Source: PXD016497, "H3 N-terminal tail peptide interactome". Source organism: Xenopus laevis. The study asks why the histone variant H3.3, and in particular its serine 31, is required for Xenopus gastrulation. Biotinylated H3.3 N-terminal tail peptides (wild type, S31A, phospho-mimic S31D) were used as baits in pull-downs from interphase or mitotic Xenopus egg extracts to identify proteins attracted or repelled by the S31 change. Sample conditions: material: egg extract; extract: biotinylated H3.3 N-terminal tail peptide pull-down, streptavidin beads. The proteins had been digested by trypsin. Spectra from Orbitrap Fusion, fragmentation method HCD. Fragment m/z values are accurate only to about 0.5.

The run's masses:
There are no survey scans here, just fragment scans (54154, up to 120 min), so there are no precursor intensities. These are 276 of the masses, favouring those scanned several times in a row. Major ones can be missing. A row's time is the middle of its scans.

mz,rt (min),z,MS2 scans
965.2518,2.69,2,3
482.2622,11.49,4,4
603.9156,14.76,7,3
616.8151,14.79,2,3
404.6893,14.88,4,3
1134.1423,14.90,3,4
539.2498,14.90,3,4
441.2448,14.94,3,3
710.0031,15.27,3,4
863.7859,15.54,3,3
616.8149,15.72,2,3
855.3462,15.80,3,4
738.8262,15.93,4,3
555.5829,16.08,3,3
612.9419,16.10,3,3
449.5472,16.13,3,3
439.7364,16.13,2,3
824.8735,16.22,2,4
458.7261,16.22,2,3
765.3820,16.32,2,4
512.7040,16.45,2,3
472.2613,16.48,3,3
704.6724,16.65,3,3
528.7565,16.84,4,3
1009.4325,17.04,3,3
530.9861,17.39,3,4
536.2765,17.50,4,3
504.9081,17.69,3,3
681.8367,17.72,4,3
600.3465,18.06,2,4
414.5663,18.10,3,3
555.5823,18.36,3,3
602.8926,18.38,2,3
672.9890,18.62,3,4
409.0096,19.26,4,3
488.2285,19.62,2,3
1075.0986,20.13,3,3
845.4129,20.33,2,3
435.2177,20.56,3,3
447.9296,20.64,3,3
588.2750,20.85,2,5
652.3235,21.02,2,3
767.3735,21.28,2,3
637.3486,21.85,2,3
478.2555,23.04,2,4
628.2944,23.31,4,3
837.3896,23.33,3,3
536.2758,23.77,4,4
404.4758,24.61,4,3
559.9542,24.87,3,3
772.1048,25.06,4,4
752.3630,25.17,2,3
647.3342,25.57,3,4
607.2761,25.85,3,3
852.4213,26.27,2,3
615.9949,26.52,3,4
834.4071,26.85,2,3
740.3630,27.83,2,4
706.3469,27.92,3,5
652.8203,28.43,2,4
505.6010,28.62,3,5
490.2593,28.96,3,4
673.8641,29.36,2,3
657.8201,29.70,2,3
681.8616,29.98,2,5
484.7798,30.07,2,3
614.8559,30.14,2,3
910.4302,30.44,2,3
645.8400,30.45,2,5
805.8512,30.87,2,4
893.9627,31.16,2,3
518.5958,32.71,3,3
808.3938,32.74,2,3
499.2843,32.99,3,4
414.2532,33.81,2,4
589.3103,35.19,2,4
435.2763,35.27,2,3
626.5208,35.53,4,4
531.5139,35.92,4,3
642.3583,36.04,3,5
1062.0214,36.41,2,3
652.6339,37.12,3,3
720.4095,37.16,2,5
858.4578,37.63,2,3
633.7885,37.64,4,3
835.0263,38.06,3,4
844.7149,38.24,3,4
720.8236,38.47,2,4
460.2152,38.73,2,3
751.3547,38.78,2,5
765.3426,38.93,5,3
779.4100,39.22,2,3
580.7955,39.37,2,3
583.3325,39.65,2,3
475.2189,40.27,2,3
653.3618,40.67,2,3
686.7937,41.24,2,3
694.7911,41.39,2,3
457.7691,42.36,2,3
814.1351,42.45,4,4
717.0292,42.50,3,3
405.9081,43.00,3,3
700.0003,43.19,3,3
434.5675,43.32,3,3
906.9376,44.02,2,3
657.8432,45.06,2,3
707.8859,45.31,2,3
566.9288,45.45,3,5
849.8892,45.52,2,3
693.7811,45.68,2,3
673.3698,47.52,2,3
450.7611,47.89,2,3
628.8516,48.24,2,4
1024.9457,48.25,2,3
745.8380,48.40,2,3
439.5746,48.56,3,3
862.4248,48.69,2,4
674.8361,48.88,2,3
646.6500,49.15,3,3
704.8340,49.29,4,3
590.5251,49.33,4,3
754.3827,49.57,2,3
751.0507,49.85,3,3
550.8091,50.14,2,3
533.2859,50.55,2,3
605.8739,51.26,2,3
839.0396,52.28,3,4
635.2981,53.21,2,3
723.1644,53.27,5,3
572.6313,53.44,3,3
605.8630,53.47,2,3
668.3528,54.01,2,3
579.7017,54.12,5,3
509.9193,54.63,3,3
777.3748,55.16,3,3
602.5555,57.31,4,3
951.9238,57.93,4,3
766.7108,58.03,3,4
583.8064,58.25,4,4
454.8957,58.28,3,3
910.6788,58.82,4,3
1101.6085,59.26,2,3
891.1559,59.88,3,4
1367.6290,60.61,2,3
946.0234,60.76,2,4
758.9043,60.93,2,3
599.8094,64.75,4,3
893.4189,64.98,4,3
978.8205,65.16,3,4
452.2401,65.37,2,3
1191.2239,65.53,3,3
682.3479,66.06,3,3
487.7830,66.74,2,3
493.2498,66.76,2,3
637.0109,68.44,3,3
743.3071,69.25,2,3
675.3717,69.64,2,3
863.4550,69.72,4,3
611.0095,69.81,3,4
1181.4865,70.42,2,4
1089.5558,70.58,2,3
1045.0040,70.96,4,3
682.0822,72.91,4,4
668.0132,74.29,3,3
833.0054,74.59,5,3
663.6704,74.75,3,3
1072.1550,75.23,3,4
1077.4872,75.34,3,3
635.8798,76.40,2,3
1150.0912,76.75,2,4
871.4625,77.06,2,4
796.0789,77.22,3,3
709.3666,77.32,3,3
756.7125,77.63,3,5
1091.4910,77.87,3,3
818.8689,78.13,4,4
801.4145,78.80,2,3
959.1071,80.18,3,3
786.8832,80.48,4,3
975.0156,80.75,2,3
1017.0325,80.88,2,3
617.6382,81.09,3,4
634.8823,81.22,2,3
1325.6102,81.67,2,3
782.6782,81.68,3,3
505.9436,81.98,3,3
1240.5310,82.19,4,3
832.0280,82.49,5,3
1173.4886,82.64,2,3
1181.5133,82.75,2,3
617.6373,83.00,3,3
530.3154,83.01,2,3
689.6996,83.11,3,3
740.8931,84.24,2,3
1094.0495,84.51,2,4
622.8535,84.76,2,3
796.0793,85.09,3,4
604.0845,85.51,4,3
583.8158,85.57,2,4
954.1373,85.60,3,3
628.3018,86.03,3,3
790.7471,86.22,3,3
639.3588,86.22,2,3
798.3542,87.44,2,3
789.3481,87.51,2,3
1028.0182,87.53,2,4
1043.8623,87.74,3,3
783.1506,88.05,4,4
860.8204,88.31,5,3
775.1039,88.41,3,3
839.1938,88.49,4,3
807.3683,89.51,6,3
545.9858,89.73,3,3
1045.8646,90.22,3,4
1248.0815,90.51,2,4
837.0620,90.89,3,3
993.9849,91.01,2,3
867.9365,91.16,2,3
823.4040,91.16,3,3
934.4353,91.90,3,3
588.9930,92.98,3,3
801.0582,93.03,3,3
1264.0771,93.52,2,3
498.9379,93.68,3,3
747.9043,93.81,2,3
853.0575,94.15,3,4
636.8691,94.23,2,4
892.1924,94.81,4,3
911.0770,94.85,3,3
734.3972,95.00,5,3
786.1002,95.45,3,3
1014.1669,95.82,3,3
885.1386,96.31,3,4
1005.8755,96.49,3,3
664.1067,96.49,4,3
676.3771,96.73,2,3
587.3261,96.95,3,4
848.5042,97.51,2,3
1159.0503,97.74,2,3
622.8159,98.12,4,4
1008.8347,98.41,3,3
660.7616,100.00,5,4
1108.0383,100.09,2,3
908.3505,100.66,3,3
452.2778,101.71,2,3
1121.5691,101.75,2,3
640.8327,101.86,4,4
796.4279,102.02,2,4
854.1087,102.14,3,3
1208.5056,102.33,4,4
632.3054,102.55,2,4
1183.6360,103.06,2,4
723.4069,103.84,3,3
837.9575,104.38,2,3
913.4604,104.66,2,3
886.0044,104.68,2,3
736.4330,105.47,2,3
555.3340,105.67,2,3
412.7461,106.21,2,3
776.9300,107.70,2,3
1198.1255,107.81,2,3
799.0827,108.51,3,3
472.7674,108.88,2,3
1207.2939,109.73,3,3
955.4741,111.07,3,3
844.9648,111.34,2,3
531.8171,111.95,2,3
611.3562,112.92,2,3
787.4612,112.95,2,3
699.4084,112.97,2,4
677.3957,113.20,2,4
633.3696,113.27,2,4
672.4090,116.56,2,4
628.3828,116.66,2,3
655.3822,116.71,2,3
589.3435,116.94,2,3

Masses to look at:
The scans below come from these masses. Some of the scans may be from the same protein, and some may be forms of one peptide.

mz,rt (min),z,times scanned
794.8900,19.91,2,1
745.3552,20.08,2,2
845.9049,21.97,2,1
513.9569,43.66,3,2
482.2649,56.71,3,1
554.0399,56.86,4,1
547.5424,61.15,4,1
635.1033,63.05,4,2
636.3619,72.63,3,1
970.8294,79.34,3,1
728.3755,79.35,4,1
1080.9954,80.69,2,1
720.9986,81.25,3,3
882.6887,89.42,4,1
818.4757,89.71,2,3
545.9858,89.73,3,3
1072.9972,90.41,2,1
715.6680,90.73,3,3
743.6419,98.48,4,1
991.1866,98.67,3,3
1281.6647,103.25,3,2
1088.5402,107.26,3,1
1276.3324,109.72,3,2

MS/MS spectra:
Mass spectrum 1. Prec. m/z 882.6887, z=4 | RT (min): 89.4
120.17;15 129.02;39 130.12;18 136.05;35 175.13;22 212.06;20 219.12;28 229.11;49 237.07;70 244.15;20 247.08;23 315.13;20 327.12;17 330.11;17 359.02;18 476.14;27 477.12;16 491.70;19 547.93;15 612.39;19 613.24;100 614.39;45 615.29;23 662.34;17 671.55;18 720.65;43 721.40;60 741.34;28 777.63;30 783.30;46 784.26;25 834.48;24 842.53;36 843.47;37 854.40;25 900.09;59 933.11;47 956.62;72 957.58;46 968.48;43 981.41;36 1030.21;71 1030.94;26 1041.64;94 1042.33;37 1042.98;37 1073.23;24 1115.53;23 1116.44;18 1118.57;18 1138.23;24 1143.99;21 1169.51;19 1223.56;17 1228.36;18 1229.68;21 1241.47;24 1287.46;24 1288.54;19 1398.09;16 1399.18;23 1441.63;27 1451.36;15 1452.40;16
What each peak is: 175.13 y_1 | 613.24 y_5 | 741.34 y_6 | 854.40 y_7 | 968.48 y_8 | 1115.53 y_9 | 842.53 y_14++ | 900.09 y_15++ | 956.62 y_16++ | 1030.21 y_17++ | 1399.18 y_24++ | 933.11 y_24+++ | 229.11 b_2 | 671.55 b_12++ | 1118.57 b_29+++ | 212.06 b_2-NH3 | 1223.56 b_11-NH3 | 315.13 a_3 | 1441.63 a_13 | 120.17 immonium F | 614.39 y_5 M+1 | 1116.44 y_9 M+1
Call: NNNQFLHGTVDTQFIDENPDLFNLKPVQNR (confident)
From: a variant or close relative of Pyruvate carboxylase (LOC108715122, A0A1L8GCZ4)

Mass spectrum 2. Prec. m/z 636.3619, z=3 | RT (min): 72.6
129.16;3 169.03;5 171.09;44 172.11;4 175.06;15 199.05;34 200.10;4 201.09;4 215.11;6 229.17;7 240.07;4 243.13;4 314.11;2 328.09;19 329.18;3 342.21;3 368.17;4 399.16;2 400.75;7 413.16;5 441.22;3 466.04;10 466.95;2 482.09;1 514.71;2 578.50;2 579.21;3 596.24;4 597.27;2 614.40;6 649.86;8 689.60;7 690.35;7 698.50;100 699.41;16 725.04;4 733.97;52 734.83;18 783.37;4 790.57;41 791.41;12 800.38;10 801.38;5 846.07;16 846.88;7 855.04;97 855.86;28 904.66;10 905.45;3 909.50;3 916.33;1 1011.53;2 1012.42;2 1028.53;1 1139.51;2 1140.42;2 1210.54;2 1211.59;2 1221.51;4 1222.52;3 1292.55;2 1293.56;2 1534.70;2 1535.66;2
What each peak is: 175.06 y_1 | 800.38 y_6 | 400.75 y_6++ | 1028.53 y_8 | 614.40 y_10++ | 649.86 y_11++ | 698.50 y_12++ | 466.04 y_12+++ | 733.97 y_13++ | 790.57 y_14++ | 855.04 y_15++ | 904.66 y_16++ | 199.05 b_2 | 328.09 b_3 | 441.22 b_4 | 783.37 y_6-NH3 | 1011.53 y_8-NH3 | 846.07 y_15-H2O++ | 171.09 a_2 | 413.16 a_4 | 801.38 y_6 M+1 | 1012.42 y_8-NH3 M+1
Call: VVEIAPAAQLDLQLRDR (confident)
From: a variant or close relative of Pyruvate carboxylase (LOC108715122, A0A1L8GCZ4)

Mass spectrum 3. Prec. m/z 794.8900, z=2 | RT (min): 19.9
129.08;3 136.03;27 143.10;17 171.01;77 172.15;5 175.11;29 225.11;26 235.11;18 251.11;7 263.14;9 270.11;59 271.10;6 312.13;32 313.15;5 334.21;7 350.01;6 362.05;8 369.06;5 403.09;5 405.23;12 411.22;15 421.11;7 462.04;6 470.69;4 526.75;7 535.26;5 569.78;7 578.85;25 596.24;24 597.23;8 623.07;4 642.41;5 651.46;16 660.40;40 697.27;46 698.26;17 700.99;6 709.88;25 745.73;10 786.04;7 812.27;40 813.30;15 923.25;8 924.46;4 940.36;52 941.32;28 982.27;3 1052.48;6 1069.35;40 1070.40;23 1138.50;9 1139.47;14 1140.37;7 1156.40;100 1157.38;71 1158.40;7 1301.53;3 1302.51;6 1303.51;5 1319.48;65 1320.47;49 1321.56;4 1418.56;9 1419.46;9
What each peak is: 175.11 y_1 | 312.13 y_2 | 411.22 y_3 | 596.24 y_5 | 697.27 y_6 | 812.27 y_7 | 940.36 y_8 | 470.69 y_8++ | 1069.35 y_9 | 535.26 y_9++ | 1156.40 y_10 | 578.85 y_10++ | 1319.48 y_11 | 660.40 y_11++ | 1418.56 y_12 | 709.88 y_12++ | 745.73 y_13++ | 171.01 b_2 | 270.11 b_3 | 923.25 y_8-NH3 | 1052.48 y_9-NH3 | 1138.50 y_10-H2O | 1139.47 y_10-NH3 | 569.78 y_10-H2O++ | 1301.53 y_11-H2O | 1302.51 y_11-NH3 | 143.10 a_2 | 405.23 a_4 | 136.03 immonium Y | 597.23 y_5 M+1 | 698.26 y_6 M+1 | 813.30 y_7 M+1 | 941.32 y_8 M+1 | 1070.40 y_9 M+1 | 1140.37 y_10-NH3 M+1 | 1157.38 y_10 M+1 | 1303.51 y_11-NH3 M+1 | 1320.47 y_11 M+1 | 1419.46 y_12 M+1
Call: VAVYSEQDTGQVHR (confident)
From: a variant or close relative of Pyruvate carboxylase (LOC108715122, A0A1L8GCZ4)

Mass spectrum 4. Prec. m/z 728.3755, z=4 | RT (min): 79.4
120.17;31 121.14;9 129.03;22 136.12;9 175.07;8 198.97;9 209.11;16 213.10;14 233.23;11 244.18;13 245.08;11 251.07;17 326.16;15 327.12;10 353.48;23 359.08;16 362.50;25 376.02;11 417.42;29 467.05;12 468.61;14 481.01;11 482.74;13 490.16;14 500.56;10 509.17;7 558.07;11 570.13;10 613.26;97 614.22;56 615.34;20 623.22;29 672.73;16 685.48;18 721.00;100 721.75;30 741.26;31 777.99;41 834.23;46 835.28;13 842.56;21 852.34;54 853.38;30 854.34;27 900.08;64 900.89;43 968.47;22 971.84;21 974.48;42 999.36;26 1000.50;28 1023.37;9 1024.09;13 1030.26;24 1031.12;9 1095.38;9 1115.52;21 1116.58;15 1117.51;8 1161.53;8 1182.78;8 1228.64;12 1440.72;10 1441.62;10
Compared with scan 1, this peptide measures about 617.25 Da lighter. Shared peaks include that scan's y_1, y_5, y_6, y_8, y_9, y_14++, y_15++ and y_17++.
What each peak is: 175.07 y_1 | 209.11 y_3++ | 613.26 y_5 | 741.26 y_6 | 968.47 y_8 | 1115.52 y_9 | 1228.64 y_10 | 1440.72 y_12 | 721.00 y_12++ | 481.01 y_12+++ | 777.99 y_13++ | 842.56 y_14++ | 900.08 y_15++ | 1030.26 y_17++ | 251.07 b_2 | 623.22 b_6 | 852.34 b_8 | 999.36 b_9 | 971.84 b_17++ | 490.16 b_5-H2O | 1095.38 b_10-NH3 | 120.17 immonium F | 853.38 b_8 M+1 | 1116.58 y_9 M+1 | 1441.62 y_12 M+1
Call: LHGTVDTQFIDENPDLFNLKPVQNR (confident)
From: a variant or close relative of Pyruvate carboxylase (LOC108715122, A0A1L8GCZ4)

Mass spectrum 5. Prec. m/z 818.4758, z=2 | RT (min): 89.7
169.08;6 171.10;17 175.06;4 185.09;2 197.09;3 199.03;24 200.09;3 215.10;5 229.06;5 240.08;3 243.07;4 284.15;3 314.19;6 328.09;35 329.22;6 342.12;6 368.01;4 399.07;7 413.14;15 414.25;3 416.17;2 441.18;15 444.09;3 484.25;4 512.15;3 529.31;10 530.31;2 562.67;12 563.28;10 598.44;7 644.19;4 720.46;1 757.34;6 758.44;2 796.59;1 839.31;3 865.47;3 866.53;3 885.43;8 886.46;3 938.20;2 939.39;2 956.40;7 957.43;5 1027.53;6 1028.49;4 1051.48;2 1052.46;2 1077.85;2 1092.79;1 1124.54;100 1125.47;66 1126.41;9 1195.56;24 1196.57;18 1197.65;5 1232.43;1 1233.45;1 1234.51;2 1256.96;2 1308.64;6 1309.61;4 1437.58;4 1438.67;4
Compared with scan 2, the neutral mass is about 271.13 Da lighter. Shared peaks include scan 2's b_2, b_3, b_4 and y_1. Shifted by that mass, divided by the ion's charge: that scan's y_6 to 529.31 (y_4 here), y_8 to 757.34 (y_6 here), y_12++ to 562.67 (y_10++ here), y_13++ to 598.44 (y_11++ here).
What each peak is: 175.06 y_1 | 416.17 y_3 | 529.31 y_4 | 644.19 y_5 | 757.34 y_6 | 885.43 y_7 | 956.40 y_8 | 1027.53 y_9 | 1124.54 y_10 | 562.67 y_10++ | 1195.56 y_11 | 598.44 y_11++ | 1308.64 y_12 | 1437.58 y_13 | 199.03 b_2 | 328.09 b_3 | 441.18 b_4 | 399.07 y_3-NH3 | 171.10 a_2 | 413.14 a_4 | 484.25 a_5 | 530.31 y_4 M+1 | 758.44 y_6 M+1 | 886.46 y_7 M+1 | 957.43 y_8 M+1 | 1028.49 y_9 M+1 | 1125.47 y_10 M+1 | 1196.57 y_11 M+1 | 1309.61 y_12 M+1 | 1438.67 y_13 M+1
Call: VVEIAPAAQLDLQLR (confident)
From: a variant or close relative of Pyruvate carboxylase (LOC108715122, A0A1L8GCZ4)

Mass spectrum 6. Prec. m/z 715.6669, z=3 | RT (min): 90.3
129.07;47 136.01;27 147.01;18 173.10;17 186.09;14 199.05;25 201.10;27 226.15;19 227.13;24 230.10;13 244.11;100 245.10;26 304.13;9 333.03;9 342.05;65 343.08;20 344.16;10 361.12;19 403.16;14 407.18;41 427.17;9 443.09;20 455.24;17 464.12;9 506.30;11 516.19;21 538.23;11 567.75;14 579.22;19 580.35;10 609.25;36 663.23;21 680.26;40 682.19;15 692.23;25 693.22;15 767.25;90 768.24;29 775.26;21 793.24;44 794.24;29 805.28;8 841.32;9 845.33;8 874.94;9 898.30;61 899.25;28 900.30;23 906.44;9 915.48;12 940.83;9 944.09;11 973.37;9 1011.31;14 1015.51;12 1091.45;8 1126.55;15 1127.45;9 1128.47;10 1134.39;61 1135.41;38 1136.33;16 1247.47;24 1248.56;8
What each peak is: 147.01 y_1 | 244.11 y_2 | 407.18 y_3 | 538.23 y_4 | 609.25 y_5 | 680.26 y_6 | 767.25 y_7 | 898.30 y_8 | 1011.31 y_9 | 506.30 y_9++ | 1126.55 y_10 | 841.32 y_15++ | 186.09 b_2 | 464.12 b_4 | 579.22 b_5 | 692.23 b_6 | 793.24 b_7 | 1134.39 b_10 | 567.75 b_10++ | 1247.47 b_11 | 129.07 y_1-H2O | 663.23 y_6-NH3 | 136.01 immonium Y | 693.22 b_6 M+1 | 768.24 y_7 M+1 | 794.24 b_7 M+1 | 899.25 y_8 M+1 | 1127.45 y_10 M+1 | 1135.41 b_10 M+1 | 1248.56 b_11 M+1
Call: GKYDDITPEDIMSAAMYPK (confident)
From: a variant or close relative of Pyruvate carboxylase (LOC108715122, A0A1L8GCZ4)

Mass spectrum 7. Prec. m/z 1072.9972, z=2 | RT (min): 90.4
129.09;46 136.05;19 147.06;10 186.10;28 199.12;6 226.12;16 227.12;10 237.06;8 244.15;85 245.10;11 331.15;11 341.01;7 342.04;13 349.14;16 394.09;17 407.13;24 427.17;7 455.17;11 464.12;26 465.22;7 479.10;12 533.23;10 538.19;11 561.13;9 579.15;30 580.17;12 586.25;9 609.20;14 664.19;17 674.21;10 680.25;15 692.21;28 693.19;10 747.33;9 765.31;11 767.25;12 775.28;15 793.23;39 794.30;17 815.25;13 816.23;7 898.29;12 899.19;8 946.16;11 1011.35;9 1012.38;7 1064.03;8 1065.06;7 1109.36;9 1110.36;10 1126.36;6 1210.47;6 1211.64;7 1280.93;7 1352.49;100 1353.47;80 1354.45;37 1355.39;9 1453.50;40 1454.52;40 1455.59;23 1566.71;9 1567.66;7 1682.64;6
Same neutral mass as scan 6, at another charge and at about the same time. Recurring here: scan 6's y_3, y_4, y_5, y_6, y_7, y_8, y_9 and y_10.
What each peak is: 147.06 y_1 | 244.15 y_2 | 407.13 y_3 | 538.19 y_4 | 609.20 y_5 | 680.25 y_6 | 767.25 y_7 | 898.29 y_8 | 1011.35 y_9 | 1126.36 y_10 | 1352.49 y_12 | 1453.50 y_13 | 1566.71 y_14 | 186.10 b_2 | 349.14 b_3 | 464.12 b_4 | 579.15 b_5 | 692.21 b_6 | 793.23 b_7 | 129.09 y_1-H2O | 226.12 y_2-H2O | 1109.36 y_10-NH3 | 331.15 b_3-H2O | 561.13 b_5-H2O | 674.21 b_6-H2O | 775.28 b_7-H2O | 664.19 a_6 | 765.31 a_7 | 1064.03 parent-H2O++ | 136.05 immonium Y | 465.22 b_4 M+1 | 580.17 b_5 M+1 | 693.19 b_6 M+1 | 794.30 b_7 M+1 | 899.19 y_8 M+1 | 1012.38 y_9 M+1 | 1353.47 y_12 M+1 | 1454.52 y_13 M+1 | 1567.66 y_14 M+1
Call: GKYDDITPEDIMSAAMYPK (confident)
From: a variant or close relative of Pyruvate carboxylase (LOC108715122, A0A1L8GCZ4)

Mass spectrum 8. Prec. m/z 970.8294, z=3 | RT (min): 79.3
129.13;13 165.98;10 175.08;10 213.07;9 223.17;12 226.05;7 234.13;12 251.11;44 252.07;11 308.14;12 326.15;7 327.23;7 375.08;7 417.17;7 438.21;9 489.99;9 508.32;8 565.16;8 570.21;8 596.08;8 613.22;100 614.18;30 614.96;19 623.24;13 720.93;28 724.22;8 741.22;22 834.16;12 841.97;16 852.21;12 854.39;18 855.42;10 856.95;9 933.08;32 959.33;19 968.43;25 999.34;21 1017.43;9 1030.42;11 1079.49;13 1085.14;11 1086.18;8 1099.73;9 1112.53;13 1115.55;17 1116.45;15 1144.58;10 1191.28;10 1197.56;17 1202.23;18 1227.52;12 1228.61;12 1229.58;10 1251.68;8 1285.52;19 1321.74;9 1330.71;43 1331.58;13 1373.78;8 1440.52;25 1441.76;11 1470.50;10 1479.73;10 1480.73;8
The same neutral mass as scan 4, at another charge and at about the same time. The peaks in common include that scan's y_1, y_5, y_6, y_8, y_9, y_10, y_12++ and y_17++.
What each peak is: 175.08 y_1 | 417.17 y_3 | 613.22 y_5 | 741.22 y_6 | 854.39 y_7 | 968.43 y_8 | 1115.55 y_9 | 1228.61 y_10 | 720.93 y_12++ | 1030.42 y_17++ | 1144.58 y_19++ | 1202.23 y_20++ | 1251.68 y_21++ | 1330.71 y_23++ | 933.08 y_24+++ | 251.11 b_2 | 308.14 b_3 | 508.32 b_5 | 623.24 b_6 | 724.22 b_7 | 852.21 b_8 | 999.34 b_9 | 1112.53 b_10 | 1227.52 b_11 | 1470.50 b_13 | 841.97 b_15++ | 596.08 y_5-NH3 | 1321.74 y_23-H2O++ | 1085.14 y_18-H2O++ or b_19++ | 614.18 y_5 M+1 | 855.42 y_7 M+1 | 1116.45 y_9 M+1 | 1229.58 y_10 M+1
Call: LHGTVDTQFIDENPDLFNLKPVQNR (confident)
From: a variant or close relative of Pyruvate carboxylase (LOC108715122, A0A1L8GCZ4)

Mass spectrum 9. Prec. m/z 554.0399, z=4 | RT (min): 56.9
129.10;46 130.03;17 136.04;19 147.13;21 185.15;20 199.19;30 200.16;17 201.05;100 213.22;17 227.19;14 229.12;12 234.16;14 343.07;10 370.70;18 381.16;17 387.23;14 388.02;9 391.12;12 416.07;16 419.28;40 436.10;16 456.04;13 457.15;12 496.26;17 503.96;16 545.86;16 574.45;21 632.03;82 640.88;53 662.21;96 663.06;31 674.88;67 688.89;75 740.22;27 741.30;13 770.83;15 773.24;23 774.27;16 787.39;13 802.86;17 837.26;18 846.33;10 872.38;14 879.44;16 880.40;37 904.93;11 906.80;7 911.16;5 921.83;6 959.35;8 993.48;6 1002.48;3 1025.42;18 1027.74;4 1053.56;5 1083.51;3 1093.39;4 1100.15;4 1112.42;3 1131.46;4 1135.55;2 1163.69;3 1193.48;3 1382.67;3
What each peak is: 147.13 y_1 | 234.16 y_2 | 381.16 y_3 | 496.26 y_4 | 740.22 y_6 | 370.70 y_6++ | 837.26 y_7 | 419.28 y_7++ | 993.48 y_18++ | 662.21 y_18+++ | 229.12 b_2 | 391.12 b_7++ | 632.03 b_12++ | 688.89 b_13++ | 129.10 y_1-H2O | 201.05 a_2 | 1025.42 b_19-NH3++ or b_19-H2O++ | 741.30 y_6 M+1
Call: DLPRIEGRPGATLPPM(ox)DFSK (confident)
From: a variant or close relative of Pyruvate carboxylase (LOC108715122, A0A1L8GCZ4)

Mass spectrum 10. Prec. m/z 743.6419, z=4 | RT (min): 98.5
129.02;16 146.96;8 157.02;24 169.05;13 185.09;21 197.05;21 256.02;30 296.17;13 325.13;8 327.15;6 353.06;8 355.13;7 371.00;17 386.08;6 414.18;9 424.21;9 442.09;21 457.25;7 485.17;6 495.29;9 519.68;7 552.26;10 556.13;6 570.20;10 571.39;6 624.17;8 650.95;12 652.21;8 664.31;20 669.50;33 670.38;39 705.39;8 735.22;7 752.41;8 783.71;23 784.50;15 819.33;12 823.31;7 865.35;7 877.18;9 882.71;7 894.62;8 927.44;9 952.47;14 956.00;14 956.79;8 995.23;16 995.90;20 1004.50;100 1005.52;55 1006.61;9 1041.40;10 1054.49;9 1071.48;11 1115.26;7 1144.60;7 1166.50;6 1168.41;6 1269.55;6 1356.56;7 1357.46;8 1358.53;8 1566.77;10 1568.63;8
What each peak is: 146.96 y_1 | 495.29 y_4 | 624.17 y_5 | 752.41 y_6 | 823.31 y_7 | 952.47 y_8 | 1166.50 y_10 | 1269.55 y_11 | 1356.56 y_12 | 1566.77 y_14 | 819.33 y_15++ | 877.18 y_16++ | 927.44 y_17++ | 956.00 y_18++ | 1004.50 y_19++ | 670.38 y_19+++ | 1054.49 y_20++ | 185.09 b_2 | 256.02 b_3 | 355.13 b_4 | 442.09 b_5 | 570.20 b_7 | 669.50 b_8 | 865.35 b_10 | 129.02 y_1-H2O | 424.21 b_5-H2O | 552.26 b_7-H2O | 894.62 b_20-H2O++ | 157.02 a_2 | 327.15 a_4 | 414.18 a_5
Call: AIAVSAGVPVVPGTDAPISCLTEAKEFSNK (confident)
From: a variant or close relative of Pyruvate carboxylase (LOC108715122, A0A1L8GCZ4)

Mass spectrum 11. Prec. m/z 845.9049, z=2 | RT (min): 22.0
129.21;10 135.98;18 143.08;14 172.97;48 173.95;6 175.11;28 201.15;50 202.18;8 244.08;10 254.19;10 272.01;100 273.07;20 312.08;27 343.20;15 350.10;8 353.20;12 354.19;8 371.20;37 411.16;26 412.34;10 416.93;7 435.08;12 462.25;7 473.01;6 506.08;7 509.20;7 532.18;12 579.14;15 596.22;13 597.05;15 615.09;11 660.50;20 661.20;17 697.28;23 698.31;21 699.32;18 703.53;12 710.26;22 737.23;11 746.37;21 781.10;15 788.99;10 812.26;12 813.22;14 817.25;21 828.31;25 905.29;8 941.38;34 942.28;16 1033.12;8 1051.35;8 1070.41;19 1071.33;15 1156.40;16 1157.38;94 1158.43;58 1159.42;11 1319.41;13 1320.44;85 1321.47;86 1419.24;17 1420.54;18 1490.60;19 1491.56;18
Compared with scan 3, this peptide measures about 102.03 Da heavier. The peaks in common include scan 3's y_1, y_2, y_3, y_5, y_6, y_7 and y_12++.
What each peak is: 175.11 y_1 | 312.08 y_2 | 411.16 y_3 | 596.22 y_5 | 697.28 y_6 | 812.26 y_7 | 941.38 y_8 | 1070.41 y_9 | 1157.38 y_10 | 1320.44 y_11 | 661.20 y_11++ | 710.26 y_12++ | 1490.60 y_13 | 201.15 b_2 | 272.01 b_3 | 371.20 b_4 | 462.25 y_8-H2O++ | 254.19 b_3-H2O | 353.20 b_4-H2O | 172.97 a_2 | 244.08 a_3 | 343.20 a_4 | 506.08 a_5 | 579.14 y_10++ or y_5-NH3 | 135.98 immonium Y | 942.28 y_8 M+1 | 1071.33 y_9 M+1 | 1158.43 y_10 M+1 | 1321.47 y_11 M+1 | 1491.56 y_13 M+1
Call: TVAVYSEQ(deam)DTGQVHR (tentative); TVAVYSEQDTGQ(deam)VHR (tentative)
Positional isomers that this scan does not fully resolve.
From: a variant or close relative of Pyruvate carboxylase (LOC108715122, A0A1L8GCZ4)

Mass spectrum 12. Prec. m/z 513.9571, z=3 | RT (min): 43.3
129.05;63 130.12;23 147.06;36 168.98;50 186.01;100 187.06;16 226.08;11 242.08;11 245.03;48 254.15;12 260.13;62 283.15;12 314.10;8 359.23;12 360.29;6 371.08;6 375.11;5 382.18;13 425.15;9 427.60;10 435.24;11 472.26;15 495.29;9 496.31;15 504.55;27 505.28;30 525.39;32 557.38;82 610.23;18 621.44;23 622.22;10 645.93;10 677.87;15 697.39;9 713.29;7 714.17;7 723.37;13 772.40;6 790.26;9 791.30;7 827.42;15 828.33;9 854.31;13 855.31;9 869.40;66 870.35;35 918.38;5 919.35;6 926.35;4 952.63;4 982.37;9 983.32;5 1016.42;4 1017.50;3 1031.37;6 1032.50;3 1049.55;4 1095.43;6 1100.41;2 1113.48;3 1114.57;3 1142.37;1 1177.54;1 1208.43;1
What each peak is: 147.06 y_1 | 260.13 y_2 | 375.11 y_3 | 245.03 y_4++ | 772.40 y_7 | 869.40 y_8 | 435.24 y_8++ | 1016.42 y_9 | 1113.48 y_10 | 557.38 y_10++ | 621.44 y_12++ | 677.87 y_13++ | 495.29 y_14+++ | 186.01 b_2 | 129.05 y_1-H2O | 242.08 y_2-H2O | 168.98 b_2-NH3 | 496.31 a_6 | 697.39 b_14++ or y_6-H2O | 870.35 y_8 M+1
Call: GQIGAPM(ox)PGKVIDIK (confident)
From: a variant or close relative of Pyruvate carboxylase (LOC108715122, A0A1L8GCZ4)

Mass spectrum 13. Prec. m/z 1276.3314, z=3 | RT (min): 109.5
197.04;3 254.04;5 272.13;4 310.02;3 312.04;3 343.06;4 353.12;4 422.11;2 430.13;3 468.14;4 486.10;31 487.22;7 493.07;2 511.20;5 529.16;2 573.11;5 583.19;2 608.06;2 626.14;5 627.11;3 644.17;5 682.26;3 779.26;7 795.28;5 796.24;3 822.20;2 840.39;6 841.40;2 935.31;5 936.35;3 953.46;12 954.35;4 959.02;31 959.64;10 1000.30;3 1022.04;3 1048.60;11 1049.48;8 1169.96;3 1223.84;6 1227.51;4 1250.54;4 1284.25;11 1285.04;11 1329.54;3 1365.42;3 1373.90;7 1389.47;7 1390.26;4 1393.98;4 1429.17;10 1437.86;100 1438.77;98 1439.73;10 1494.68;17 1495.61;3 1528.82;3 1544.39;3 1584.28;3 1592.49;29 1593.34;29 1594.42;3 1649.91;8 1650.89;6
What each peak is: 422.11 y_4 | 1000.30 y_18++ | 1048.60 y_19++ | 1284.25 y_23++ | 1389.47 y_25++ | 1437.86 y_26++ | 959.02 y_26+++ | 1494.68 y_27++ | 1592.49 y_29++ | 1649.91 y_30++ | 343.06 b_4 | 430.13 b_5 | 529.16 b_6 | 644.17 b_7 | 840.39 b_9 | 953.46 b_10 | 511.20 b_6-H2O | 1429.17 y_26-H2O++ or y_26-NH3++ | 841.40 b_9 M+1 | 954.35 b_10 M+1
Call: ASPSSVDPVIPPIPMNEPPPGFRDILLREGPEGFAK (fairly confident)
From: a variant or close relative of Pyruvate carboxylase (LOC108715122, A0A1L8GCZ4)

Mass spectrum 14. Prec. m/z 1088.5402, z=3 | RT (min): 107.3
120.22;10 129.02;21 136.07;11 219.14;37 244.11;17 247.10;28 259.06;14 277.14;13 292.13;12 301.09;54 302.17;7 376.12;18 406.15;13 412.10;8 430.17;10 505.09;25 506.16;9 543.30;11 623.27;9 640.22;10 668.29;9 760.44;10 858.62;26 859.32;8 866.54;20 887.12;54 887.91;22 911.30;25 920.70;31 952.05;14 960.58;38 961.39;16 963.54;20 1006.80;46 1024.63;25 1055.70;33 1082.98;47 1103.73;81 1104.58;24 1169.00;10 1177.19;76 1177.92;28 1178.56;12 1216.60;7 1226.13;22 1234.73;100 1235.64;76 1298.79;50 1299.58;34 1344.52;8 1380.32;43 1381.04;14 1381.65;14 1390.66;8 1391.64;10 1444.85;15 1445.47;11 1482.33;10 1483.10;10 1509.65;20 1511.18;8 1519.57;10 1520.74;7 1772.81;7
What each peak is: 244.11 y_2 | 301.09 y_3 | 430.17 y_4 | 543.30 y_5 | 1390.66 y_12 | 1519.57 y_13 | 760.44 y_13++ | 858.62 y_15++ | 1772.81 y_16 | 887.12 y_16++ | 960.58 y_17++ | 1024.63 y_18++ | 1103.73 y_20++ | 1177.19 y_21++ | 1234.73 y_22++ | 1298.79 y_23++ | 1380.32 y_24++ | 920.70 y_24+++ | 1444.85 y_25++ | 963.54 y_25+++ | 1509.65 y_26++ | 1006.80 y_26+++ | 1055.70 y_27+++ | 247.10 b_2 | 376.12 b_3 | 505.09 b_4 | 668.29 b_5 | 911.30 b_7 | 1216.60 b_10 | 1344.52 b_11 | 1482.33 b_25++ | 1511.18 b_26++ | 129.02 y_1-H2O | 412.10 y_4-H2O | 219.14 a_2 | 640.22 a_5 | 120.22 immonium F | 136.07 immonium Y | 506.16 b_4 M+1 | 1520.74 y_13 M+1
Call: VFEEYKDFGTQFGPVECLNTRLFLEGPK (confident)
From: a variant or close relative of Pyruvate carboxylase (LOC108715122, A0A1L8GCZ4)

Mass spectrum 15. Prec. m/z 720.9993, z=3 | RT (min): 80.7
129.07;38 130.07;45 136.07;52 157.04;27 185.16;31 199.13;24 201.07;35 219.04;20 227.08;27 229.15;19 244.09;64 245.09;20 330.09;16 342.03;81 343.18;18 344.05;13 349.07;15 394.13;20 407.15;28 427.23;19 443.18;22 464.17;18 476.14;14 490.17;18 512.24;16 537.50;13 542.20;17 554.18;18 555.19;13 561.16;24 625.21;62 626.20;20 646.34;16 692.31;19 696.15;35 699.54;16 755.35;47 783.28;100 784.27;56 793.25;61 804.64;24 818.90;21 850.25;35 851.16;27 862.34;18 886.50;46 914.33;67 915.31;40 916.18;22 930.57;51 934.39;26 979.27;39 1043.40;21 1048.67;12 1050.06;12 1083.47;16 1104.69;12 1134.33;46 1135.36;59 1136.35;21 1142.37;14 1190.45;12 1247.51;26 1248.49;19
Relative to scan 7, this peptide measures about 16.00 Da heavier. Recurring here: that scan's b_3, b_4, b_6, b_7, y_2 and y_3. Moved by the same mass: scan 7's y_4 to 554.18, y_5 to 625.21, y_6 to 696.15, y_7 to 783.28, y_8 to 914.33.
What each peak is: 244.09 y_2 | 407.15 y_3 | 554.18 y_4 | 625.21 y_5 | 696.15 y_6 | 783.28 y_7 | 914.33 y_8 | 1142.37 y_10 | 349.07 b_3 | 464.17 b_4 | 692.31 b_6 | 793.25 b_7 | 1134.33 b_10 | 1247.51 b_11 | 804.64 b_15++ | 129.07 y_1-H2O | 227.08 y_2-NH3 | 1043.40 y_18-H2O++ | 561.16 b_5-H2O | 862.34 a_8 | 136.07 immonium Y | 626.20 y_5 M+1 | 784.27 y_7 M+1 | 915.31 y_8 M+1 | 1248.49 b_11 M+1
Call: GKYDDITPEDIMSAAM(ox)YPK (confident)
From: a variant or close relative of Pyruvate carboxylase (LOC108715122, A0A1L8GCZ4)

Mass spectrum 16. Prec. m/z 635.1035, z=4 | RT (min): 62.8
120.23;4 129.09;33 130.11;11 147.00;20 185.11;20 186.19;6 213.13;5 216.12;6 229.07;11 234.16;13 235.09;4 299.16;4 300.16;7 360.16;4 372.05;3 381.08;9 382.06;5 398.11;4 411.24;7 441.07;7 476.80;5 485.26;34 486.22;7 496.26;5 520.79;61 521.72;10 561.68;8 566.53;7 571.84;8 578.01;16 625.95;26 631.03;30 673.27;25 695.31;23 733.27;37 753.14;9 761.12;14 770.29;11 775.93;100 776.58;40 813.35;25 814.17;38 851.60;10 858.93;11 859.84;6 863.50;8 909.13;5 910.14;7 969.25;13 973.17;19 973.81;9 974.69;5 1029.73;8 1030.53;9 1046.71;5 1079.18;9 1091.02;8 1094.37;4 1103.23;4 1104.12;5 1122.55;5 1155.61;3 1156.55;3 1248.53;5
Relative to scan 9, this peptide measures about 324.25 Da heavier. The peaks in common include that scan's y_1, y_2, y_3 and y_4.
What each peak is: 147.00 y_1 | 234.16 y_2 | 381.08 y_3 | 496.26 y_4 | 411.24 y_7++ | 733.27 y_20+++ | 775.93 y_21+++ | 213.13 b_2 | 229.07 b_4++ | 561.68 b_10++ | 1079.18 b_20++ | 129.09 y_1-H2O | 216.12 y_2-H2O | 1046.71 b_9-H2O | 185.11 a_2 | 858.93 b_16++ or y_16++ | 120.23 immonium F
Call: VLKDLPRIEGRPGATLPPMDFSK (confident)
From: a variant or close relative of Pyruvate carboxylase (LOC108715122, A0A1L8GCZ4)

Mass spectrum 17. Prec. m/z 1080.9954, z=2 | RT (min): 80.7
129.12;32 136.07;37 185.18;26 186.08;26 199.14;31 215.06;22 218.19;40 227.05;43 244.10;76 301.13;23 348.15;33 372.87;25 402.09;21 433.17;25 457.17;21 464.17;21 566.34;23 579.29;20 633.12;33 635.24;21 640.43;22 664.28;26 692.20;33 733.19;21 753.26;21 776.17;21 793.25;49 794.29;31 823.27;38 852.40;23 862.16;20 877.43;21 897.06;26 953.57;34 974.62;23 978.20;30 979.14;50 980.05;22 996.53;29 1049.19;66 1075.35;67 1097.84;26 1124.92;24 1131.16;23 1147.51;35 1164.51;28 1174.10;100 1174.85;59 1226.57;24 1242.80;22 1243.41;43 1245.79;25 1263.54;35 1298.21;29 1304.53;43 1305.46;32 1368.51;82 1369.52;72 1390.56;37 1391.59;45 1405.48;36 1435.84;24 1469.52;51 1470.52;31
Same neutral mass as scan 15, at another charge and at about the same time. The peaks in common include that scan's b_4, b_6, b_7 and y_2.
What each peak is: 244.10 y_2 | 1368.51 y_12 | 1469.52 y_13 | 464.17 b_4 | 579.29 b_5 | 692.20 b_6 | 793.25 b_7 | 733.19 b_13++ | 227.05 y_2-NH3 | 776.17 b_7-NH3 | 664.28 a_6 | 136.07 immonium Y | 794.29 b_7 M+1 | 1369.52 y_12 M+1 | 1470.52 y_13 M+1
Call: GKYDDITPEDIMSAAM(ox)YPK (leaning); GKYDDITPEDIM(ox)SAAMYPK (doubtful)
Positional isomers that this scan does not fully resolve.
From: a variant or close relative of Pyruvate carboxylase (LOC108715122, A0A1L8GCZ4)

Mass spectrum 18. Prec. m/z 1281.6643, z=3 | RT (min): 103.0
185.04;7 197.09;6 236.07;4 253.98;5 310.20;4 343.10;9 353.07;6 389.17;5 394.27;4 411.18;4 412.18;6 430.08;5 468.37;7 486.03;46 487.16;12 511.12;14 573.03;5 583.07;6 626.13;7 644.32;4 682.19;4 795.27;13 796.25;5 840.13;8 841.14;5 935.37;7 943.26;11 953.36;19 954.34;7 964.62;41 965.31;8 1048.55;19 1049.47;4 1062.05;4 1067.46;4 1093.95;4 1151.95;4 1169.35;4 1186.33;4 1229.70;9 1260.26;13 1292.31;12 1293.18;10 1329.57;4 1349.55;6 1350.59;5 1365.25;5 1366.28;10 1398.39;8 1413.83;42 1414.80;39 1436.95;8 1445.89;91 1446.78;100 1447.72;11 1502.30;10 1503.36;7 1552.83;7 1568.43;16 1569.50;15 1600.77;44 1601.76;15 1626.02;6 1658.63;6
Relative to scan 13, the neutral mass is about 16.00 Da heavier. The peaks in common include scan 13's b_4, b_5, b_7, b_9 and b_10. Shifted by that mass, divided by the ion's charge: scan 13's y_23++ to 1292.31, y_26++ to 1445.89, y_26+++ to 964.62, y_27++ to 1502.30.
What each peak is: 353.07 y_7++ | 1329.57 y_12 | 1600.77 y_14 | 1292.31 y_23++ | 1445.89 y_26++ | 964.62 y_26+++ | 1502.30 y_27++ | 343.10 b_4 | 430.08 b_5 | 644.32 b_7 | 840.13 b_9 | 953.36 b_10 | 412.18 b_5-H2O | 511.12 b_6-H2O | 626.13 b_7-H2O | 935.37 b_10-H2O | 1048.55 y_19++ or b_21++ | 841.14 b_9 M+1 | 954.34 b_10 M+1 | 1601.76 y_14 M+1
Call: ASPSSVDPVIPPIPM(ox)NEPPPGFRDILLREGPEGFAK (fairly confident)
From: a variant or close relative of Pyruvate carboxylase (LOC108715122, A0A1L8GCZ4)

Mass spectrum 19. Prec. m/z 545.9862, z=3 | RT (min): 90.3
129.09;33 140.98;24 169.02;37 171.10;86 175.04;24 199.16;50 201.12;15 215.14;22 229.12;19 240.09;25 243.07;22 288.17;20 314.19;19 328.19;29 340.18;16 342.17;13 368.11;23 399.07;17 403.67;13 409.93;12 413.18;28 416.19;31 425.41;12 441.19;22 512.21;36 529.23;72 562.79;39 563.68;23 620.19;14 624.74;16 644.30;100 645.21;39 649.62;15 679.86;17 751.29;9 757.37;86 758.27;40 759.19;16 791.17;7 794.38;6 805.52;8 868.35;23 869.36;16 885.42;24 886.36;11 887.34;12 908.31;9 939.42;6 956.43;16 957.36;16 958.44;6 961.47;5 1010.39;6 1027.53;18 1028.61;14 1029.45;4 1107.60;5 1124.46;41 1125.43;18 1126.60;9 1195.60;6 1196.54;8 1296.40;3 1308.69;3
The same neutral mass as scan 5, at another charge. Shared peaks include that scan's y_6, y_7, y_8, y_9, y_10, y_10++, y_11 and y_12.
What each peak is: 175.04 y_1 | 288.17 y_2 | 416.19 y_3 | 529.23 y_4 | 644.30 y_5 | 757.37 y_6 | 885.42 y_7 | 956.43 y_8 | 1027.53 y_9 | 1124.46 y_10 | 562.79 y_10++ | 1195.60 y_11 | 1308.69 y_12 | 199.16 b_2 | 328.19 b_3 | 441.19 b_4 | 512.21 b_5 | 751.29 b_8 | 1107.60 b_11 | 399.07 y_3-NH3 | 939.42 y_8-NH3 | 1010.39 y_9-NH3 | 171.10 a_2 | 413.18 a_4 | 645.21 y_5 M+1 | 758.27 y_6 M+1 | 886.36 y_7 M+1 | 1028.61 y_9 M+1 | 1125.43 y_10 M+1
Call: VVEIAPAAQLDLQLR (confident)
From: a variant or close relative of Pyruvate carboxylase (LOC108715122, A0A1L8GCZ4)

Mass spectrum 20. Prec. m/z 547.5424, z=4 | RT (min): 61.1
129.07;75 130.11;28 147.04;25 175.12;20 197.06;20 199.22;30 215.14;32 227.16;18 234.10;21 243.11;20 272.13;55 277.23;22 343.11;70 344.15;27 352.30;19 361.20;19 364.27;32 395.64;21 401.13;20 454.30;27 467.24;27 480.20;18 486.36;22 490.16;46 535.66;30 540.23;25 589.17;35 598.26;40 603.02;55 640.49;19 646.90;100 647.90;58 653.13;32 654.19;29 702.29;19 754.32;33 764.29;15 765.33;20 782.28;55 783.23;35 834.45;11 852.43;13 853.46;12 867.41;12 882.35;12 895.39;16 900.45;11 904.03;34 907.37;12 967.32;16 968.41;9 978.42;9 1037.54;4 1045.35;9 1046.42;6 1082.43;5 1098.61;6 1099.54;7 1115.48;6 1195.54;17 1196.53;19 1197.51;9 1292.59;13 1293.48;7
What each peak is: 147.04 y_1 | 490.16 y_4 | 852.43 y_7 | 967.32 y_8 | 1098.61 y_9 | 1195.54 y_10 | 598.26 y_10++ | 1292.59 y_11 | 646.90 y_11++ | 754.32 y_13++ | 1037.54 y_19++ | 243.11 b_2 | 277.23 b_5++ | 782.28 b_8 | 895.39 b_9 | 129.07 y_1-H2O | 834.45 y_7-H2O | 764.29 b_8-H2O | 765.33 b_8-NH3 | 215.14 a_2 | 272.13 a_3 | 867.41 a_9 | 783.23 b_8 M+1 | 968.41 y_8 M+1 | 1293.48 y_11 M+1
Call: IEGRPGATLPPMDFSKLETK (confident)
From: a variant or close relative of Pyruvate carboxylase (LOC108715122, A0A1L8GCZ4)

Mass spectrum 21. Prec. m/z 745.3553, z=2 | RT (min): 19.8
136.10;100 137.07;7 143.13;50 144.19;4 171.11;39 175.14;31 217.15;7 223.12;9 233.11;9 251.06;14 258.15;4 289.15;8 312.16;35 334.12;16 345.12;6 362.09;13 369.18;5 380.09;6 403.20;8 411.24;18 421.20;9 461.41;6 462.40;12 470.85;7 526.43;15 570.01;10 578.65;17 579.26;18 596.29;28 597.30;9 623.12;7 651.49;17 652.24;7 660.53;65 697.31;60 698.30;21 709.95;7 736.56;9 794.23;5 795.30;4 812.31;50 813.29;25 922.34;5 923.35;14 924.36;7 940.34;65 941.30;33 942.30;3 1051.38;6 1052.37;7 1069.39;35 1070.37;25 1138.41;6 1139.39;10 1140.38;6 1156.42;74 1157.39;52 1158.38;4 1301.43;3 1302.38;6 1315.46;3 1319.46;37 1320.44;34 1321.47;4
Compared with scan 3, the neutral mass is about 99.07 Da lighter. The peaks in common include scan 3's y_8, y_8++, y_9, y_10, y_10++, y_11, y_11++ and y_12++. Shifted by that mass: scan 3's b_3 to 171.11 (b_2 here).
What each peak is: 175.14 y_1 | 312.16 y_2 | 411.24 y_3 | 596.29 y_5 | 697.31 y_6 | 812.31 y_7 | 940.34 y_8 | 470.85 y_8++ | 1069.39 y_9 | 1156.42 y_10 | 578.65 y_10++ | 1319.46 y_11 | 660.53 y_11++ | 709.95 y_12++ | 171.11 b_2 | 334.12 b_3 | 421.20 b_4 | 1315.46 b_12 | 579.26 y_5-NH3 | 794.23 y_7-H2O | 922.34 y_8-H2O | 1052.37 y_9-NH3 | 526.43 y_9-H2O++ | 1138.41 y_10-H2O | 1139.39 y_10-NH3 | 651.49 y_11-H2O++ | 403.20 b_4-H2O | 143.13 a_2 | 923.35 y_8-NH3 or a_9 | 736.56 parent-H2O++ | 136.10 immonium Y | 597.30 y_5 M+1 | 698.30 y_6 M+1 | 813.29 y_7 M+1 | 941.30 y_8 M+1 | 1070.37 y_9 M+1 | 1140.38 y_10-NH3 M+1 | 1157.39 y_10 M+1 | 1320.44 y_11 M+1
Call: AVYSEQDTGQVHR (confident)
From: a variant or close relative of Pyruvate carboxylase (LOC108715122, A0A1L8GCZ4)

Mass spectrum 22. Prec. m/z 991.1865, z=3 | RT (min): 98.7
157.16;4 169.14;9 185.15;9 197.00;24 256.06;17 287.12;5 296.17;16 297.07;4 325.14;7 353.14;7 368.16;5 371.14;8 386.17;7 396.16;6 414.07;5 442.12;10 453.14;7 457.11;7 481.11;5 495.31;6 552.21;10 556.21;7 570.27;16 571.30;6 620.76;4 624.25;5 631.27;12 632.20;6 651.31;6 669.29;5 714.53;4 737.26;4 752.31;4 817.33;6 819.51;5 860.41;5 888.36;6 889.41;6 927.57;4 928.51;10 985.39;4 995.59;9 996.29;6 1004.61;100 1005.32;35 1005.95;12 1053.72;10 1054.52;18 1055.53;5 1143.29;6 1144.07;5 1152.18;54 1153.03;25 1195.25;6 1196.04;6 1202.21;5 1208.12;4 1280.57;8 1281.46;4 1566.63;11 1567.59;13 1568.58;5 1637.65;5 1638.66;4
Same neutral mass as scan 10, at another charge and at about the same time. The peaks in common include scan 10's b_8, y_5, y_6, y_14, y_15++, y_17++, y_19++ and y_20++.
What each peak is: 624.25 y_5 | 752.31 y_6 | 1566.63 y_14 | 1637.65 y_15 | 819.51 y_15++ | 927.57 y_17++ | 1004.61 y_19++ | 1054.52 y_20++ | 1152.18 y_22++ | 185.15 b_2 | 256.06 b_3 | 442.12 b_5 | 570.27 b_7 | 669.29 b_8 | 995.59 y_19-H2O++ | 552.21 b_7-H2O | 651.31 b_8-H2O | 157.16 a_2 | 985.39 parent-H2O+++ | 571.30 b_7 M+1 | 1567.59 y_14 M+1 | 1638.66 y_15 M+1
Call: AIAVSAGVPVVPGTDAPISCLTEAKEFSNK (fairly confident)
From: a variant or close relative of Pyruvate carboxylase (LOC108715122, A0A1L8GCZ4)

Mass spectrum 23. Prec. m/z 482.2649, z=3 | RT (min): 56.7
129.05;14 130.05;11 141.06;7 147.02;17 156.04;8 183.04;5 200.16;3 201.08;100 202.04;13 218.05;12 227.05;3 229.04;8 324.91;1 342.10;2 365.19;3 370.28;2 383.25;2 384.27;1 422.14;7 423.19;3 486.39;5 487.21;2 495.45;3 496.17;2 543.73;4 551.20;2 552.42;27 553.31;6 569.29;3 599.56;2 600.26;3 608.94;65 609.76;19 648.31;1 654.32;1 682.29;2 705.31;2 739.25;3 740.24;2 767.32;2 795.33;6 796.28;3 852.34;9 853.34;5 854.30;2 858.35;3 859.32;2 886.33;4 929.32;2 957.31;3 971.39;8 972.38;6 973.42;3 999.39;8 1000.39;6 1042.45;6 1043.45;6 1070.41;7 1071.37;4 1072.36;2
What each peak is: 147.02 y_1 | 218.05 y_2 | 365.19 y_3 | 183.04 y_3++ | 422.14 y_4 | 648.31 y_6 | 705.31 y_7 | 552.42 y_10++ | 608.94 y_11++ | 229.04 b_2 | 342.10 b_3 | 129.05 y_1-H2O | 200.16 y_2-H2O | 201.08 a_2
Call: DILLREGPEGFAK (confident)
From: a variant or close relative of Pyruvate carboxylase (LOC108715122, A0A1L8GCZ4)

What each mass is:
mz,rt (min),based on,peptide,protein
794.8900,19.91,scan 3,VAVYSEQDTGQVHR,a variant or close relative of Pyruvate carboxylase (A0A1L8GCZ4)
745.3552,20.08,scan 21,AVYSEQDTGQVHR,a variant or close relative of Pyruvate carboxylase (A0A1L8GCZ4)
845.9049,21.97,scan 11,TVAVYSEQ(deam)DTGQVHR (site uncertain),a variant or close relative of Pyruvate carboxylase (A0A1L8GCZ4)
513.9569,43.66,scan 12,GQIGAPM(ox)PGKVIDIK,a variant or close relative of Pyruvate carboxylase (A0A1L8GCZ4)
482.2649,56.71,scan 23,DILLREGPEGFAK,a variant or close relative of Pyruvate carboxylase (A0A1L8GCZ4)
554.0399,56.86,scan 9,DLPRIEGRPGATLPPM(ox)DFSK,a variant or close relative of Pyruvate carboxylase (A0A1L8GCZ4)
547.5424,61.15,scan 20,IEGRPGATLPPMDFSKLETK,a variant or close relative of Pyruvate carboxylase (A0A1L8GCZ4)
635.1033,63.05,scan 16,VLKDLPRIEGRPGATLPPMDFSK,a variant or close relative of Pyruvate carboxylase (A0A1L8GCZ4)
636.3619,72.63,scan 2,VVEIAPAAQLDLQLRDR,a variant or close relative of Pyruvate carboxylase (A0A1L8GCZ4)
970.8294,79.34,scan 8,LHGTVDTQFIDENPDLFNLKPVQNR,a variant or close relative of Pyruvate carboxylase (A0A1L8GCZ4)
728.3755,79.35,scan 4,LHGTVDTQFIDENPDLFNLKPVQNR,a variant or close relative of Pyruvate carboxylase (A0A1L8GCZ4)
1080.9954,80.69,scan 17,GKYDDITPEDIMSAAM(ox)YPK (site uncertain),a variant or close relative of Pyruvate carboxylase (A0A1L8GCZ4)
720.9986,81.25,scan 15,GKYDDITPEDIMSAAM(ox)YPK,a variant or close relative of Pyruvate carboxylase (A0A1L8GCZ4)
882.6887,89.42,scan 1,NNNQFLHGTVDTQFIDENPDLFNLKPVQNR,a variant or close relative of Pyruvate carboxylase (A0A1L8GCZ4)
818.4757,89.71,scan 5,VVEIAPAAQLDLQLR,a variant or close relative of Pyruvate carboxylase (A0A1L8GCZ4)
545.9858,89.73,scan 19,VVEIAPAAQLDLQLR,a variant or close relative of Pyruvate carboxylase (A0A1L8GCZ4)
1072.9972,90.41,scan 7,GKYDDITPEDIMSAAMYPK,a variant or close relative of Pyruvate carboxylase (A0A1L8GCZ4)
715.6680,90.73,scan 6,GKYDDITPEDIMSAAMYPK,a variant or close relative of Pyruvate carboxylase (A0A1L8GCZ4)
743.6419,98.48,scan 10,AIAVSAGVPVVPGTDAPISCLTEAKEFSNK,a variant or close relative of Pyruvate carboxylase (A0A1L8GCZ4)
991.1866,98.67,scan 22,AIAVSAGVPVVPGTDAPISCLTEAKEFSNK,a variant or close relative of Pyruvate carboxylase (A0A1L8GCZ4)
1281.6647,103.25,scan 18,ASPSSVDPVIPPIPM(ox)NEPPPGFRDILLREGPEGFAK,a variant or close relative of Pyruvate carboxylase (A0A1L8GCZ4)
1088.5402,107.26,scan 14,VFEEYKDFGTQFGPVECLNTRLFLEGPK,a variant or close relative of Pyruvate carboxylase (A0A1L8GCZ4)
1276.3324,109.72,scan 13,ASPSSVDPVIPPIPMNEPPPGFRDILLREGPEGFAK,a variant or close relative of Pyruvate carboxylase (A0A1L8GCZ4)

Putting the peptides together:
- Scans 1, 2, 3, 4, 5, 6, 7, 8, 9, 10, 11, 12, 13, 14, 15, 16, 17, 18, 19, 20, 21, 22 and 23: 16 peptides of Pyruvate carboxylase (LOC108715122, A0A1L8GCZ4) or of its close relatives.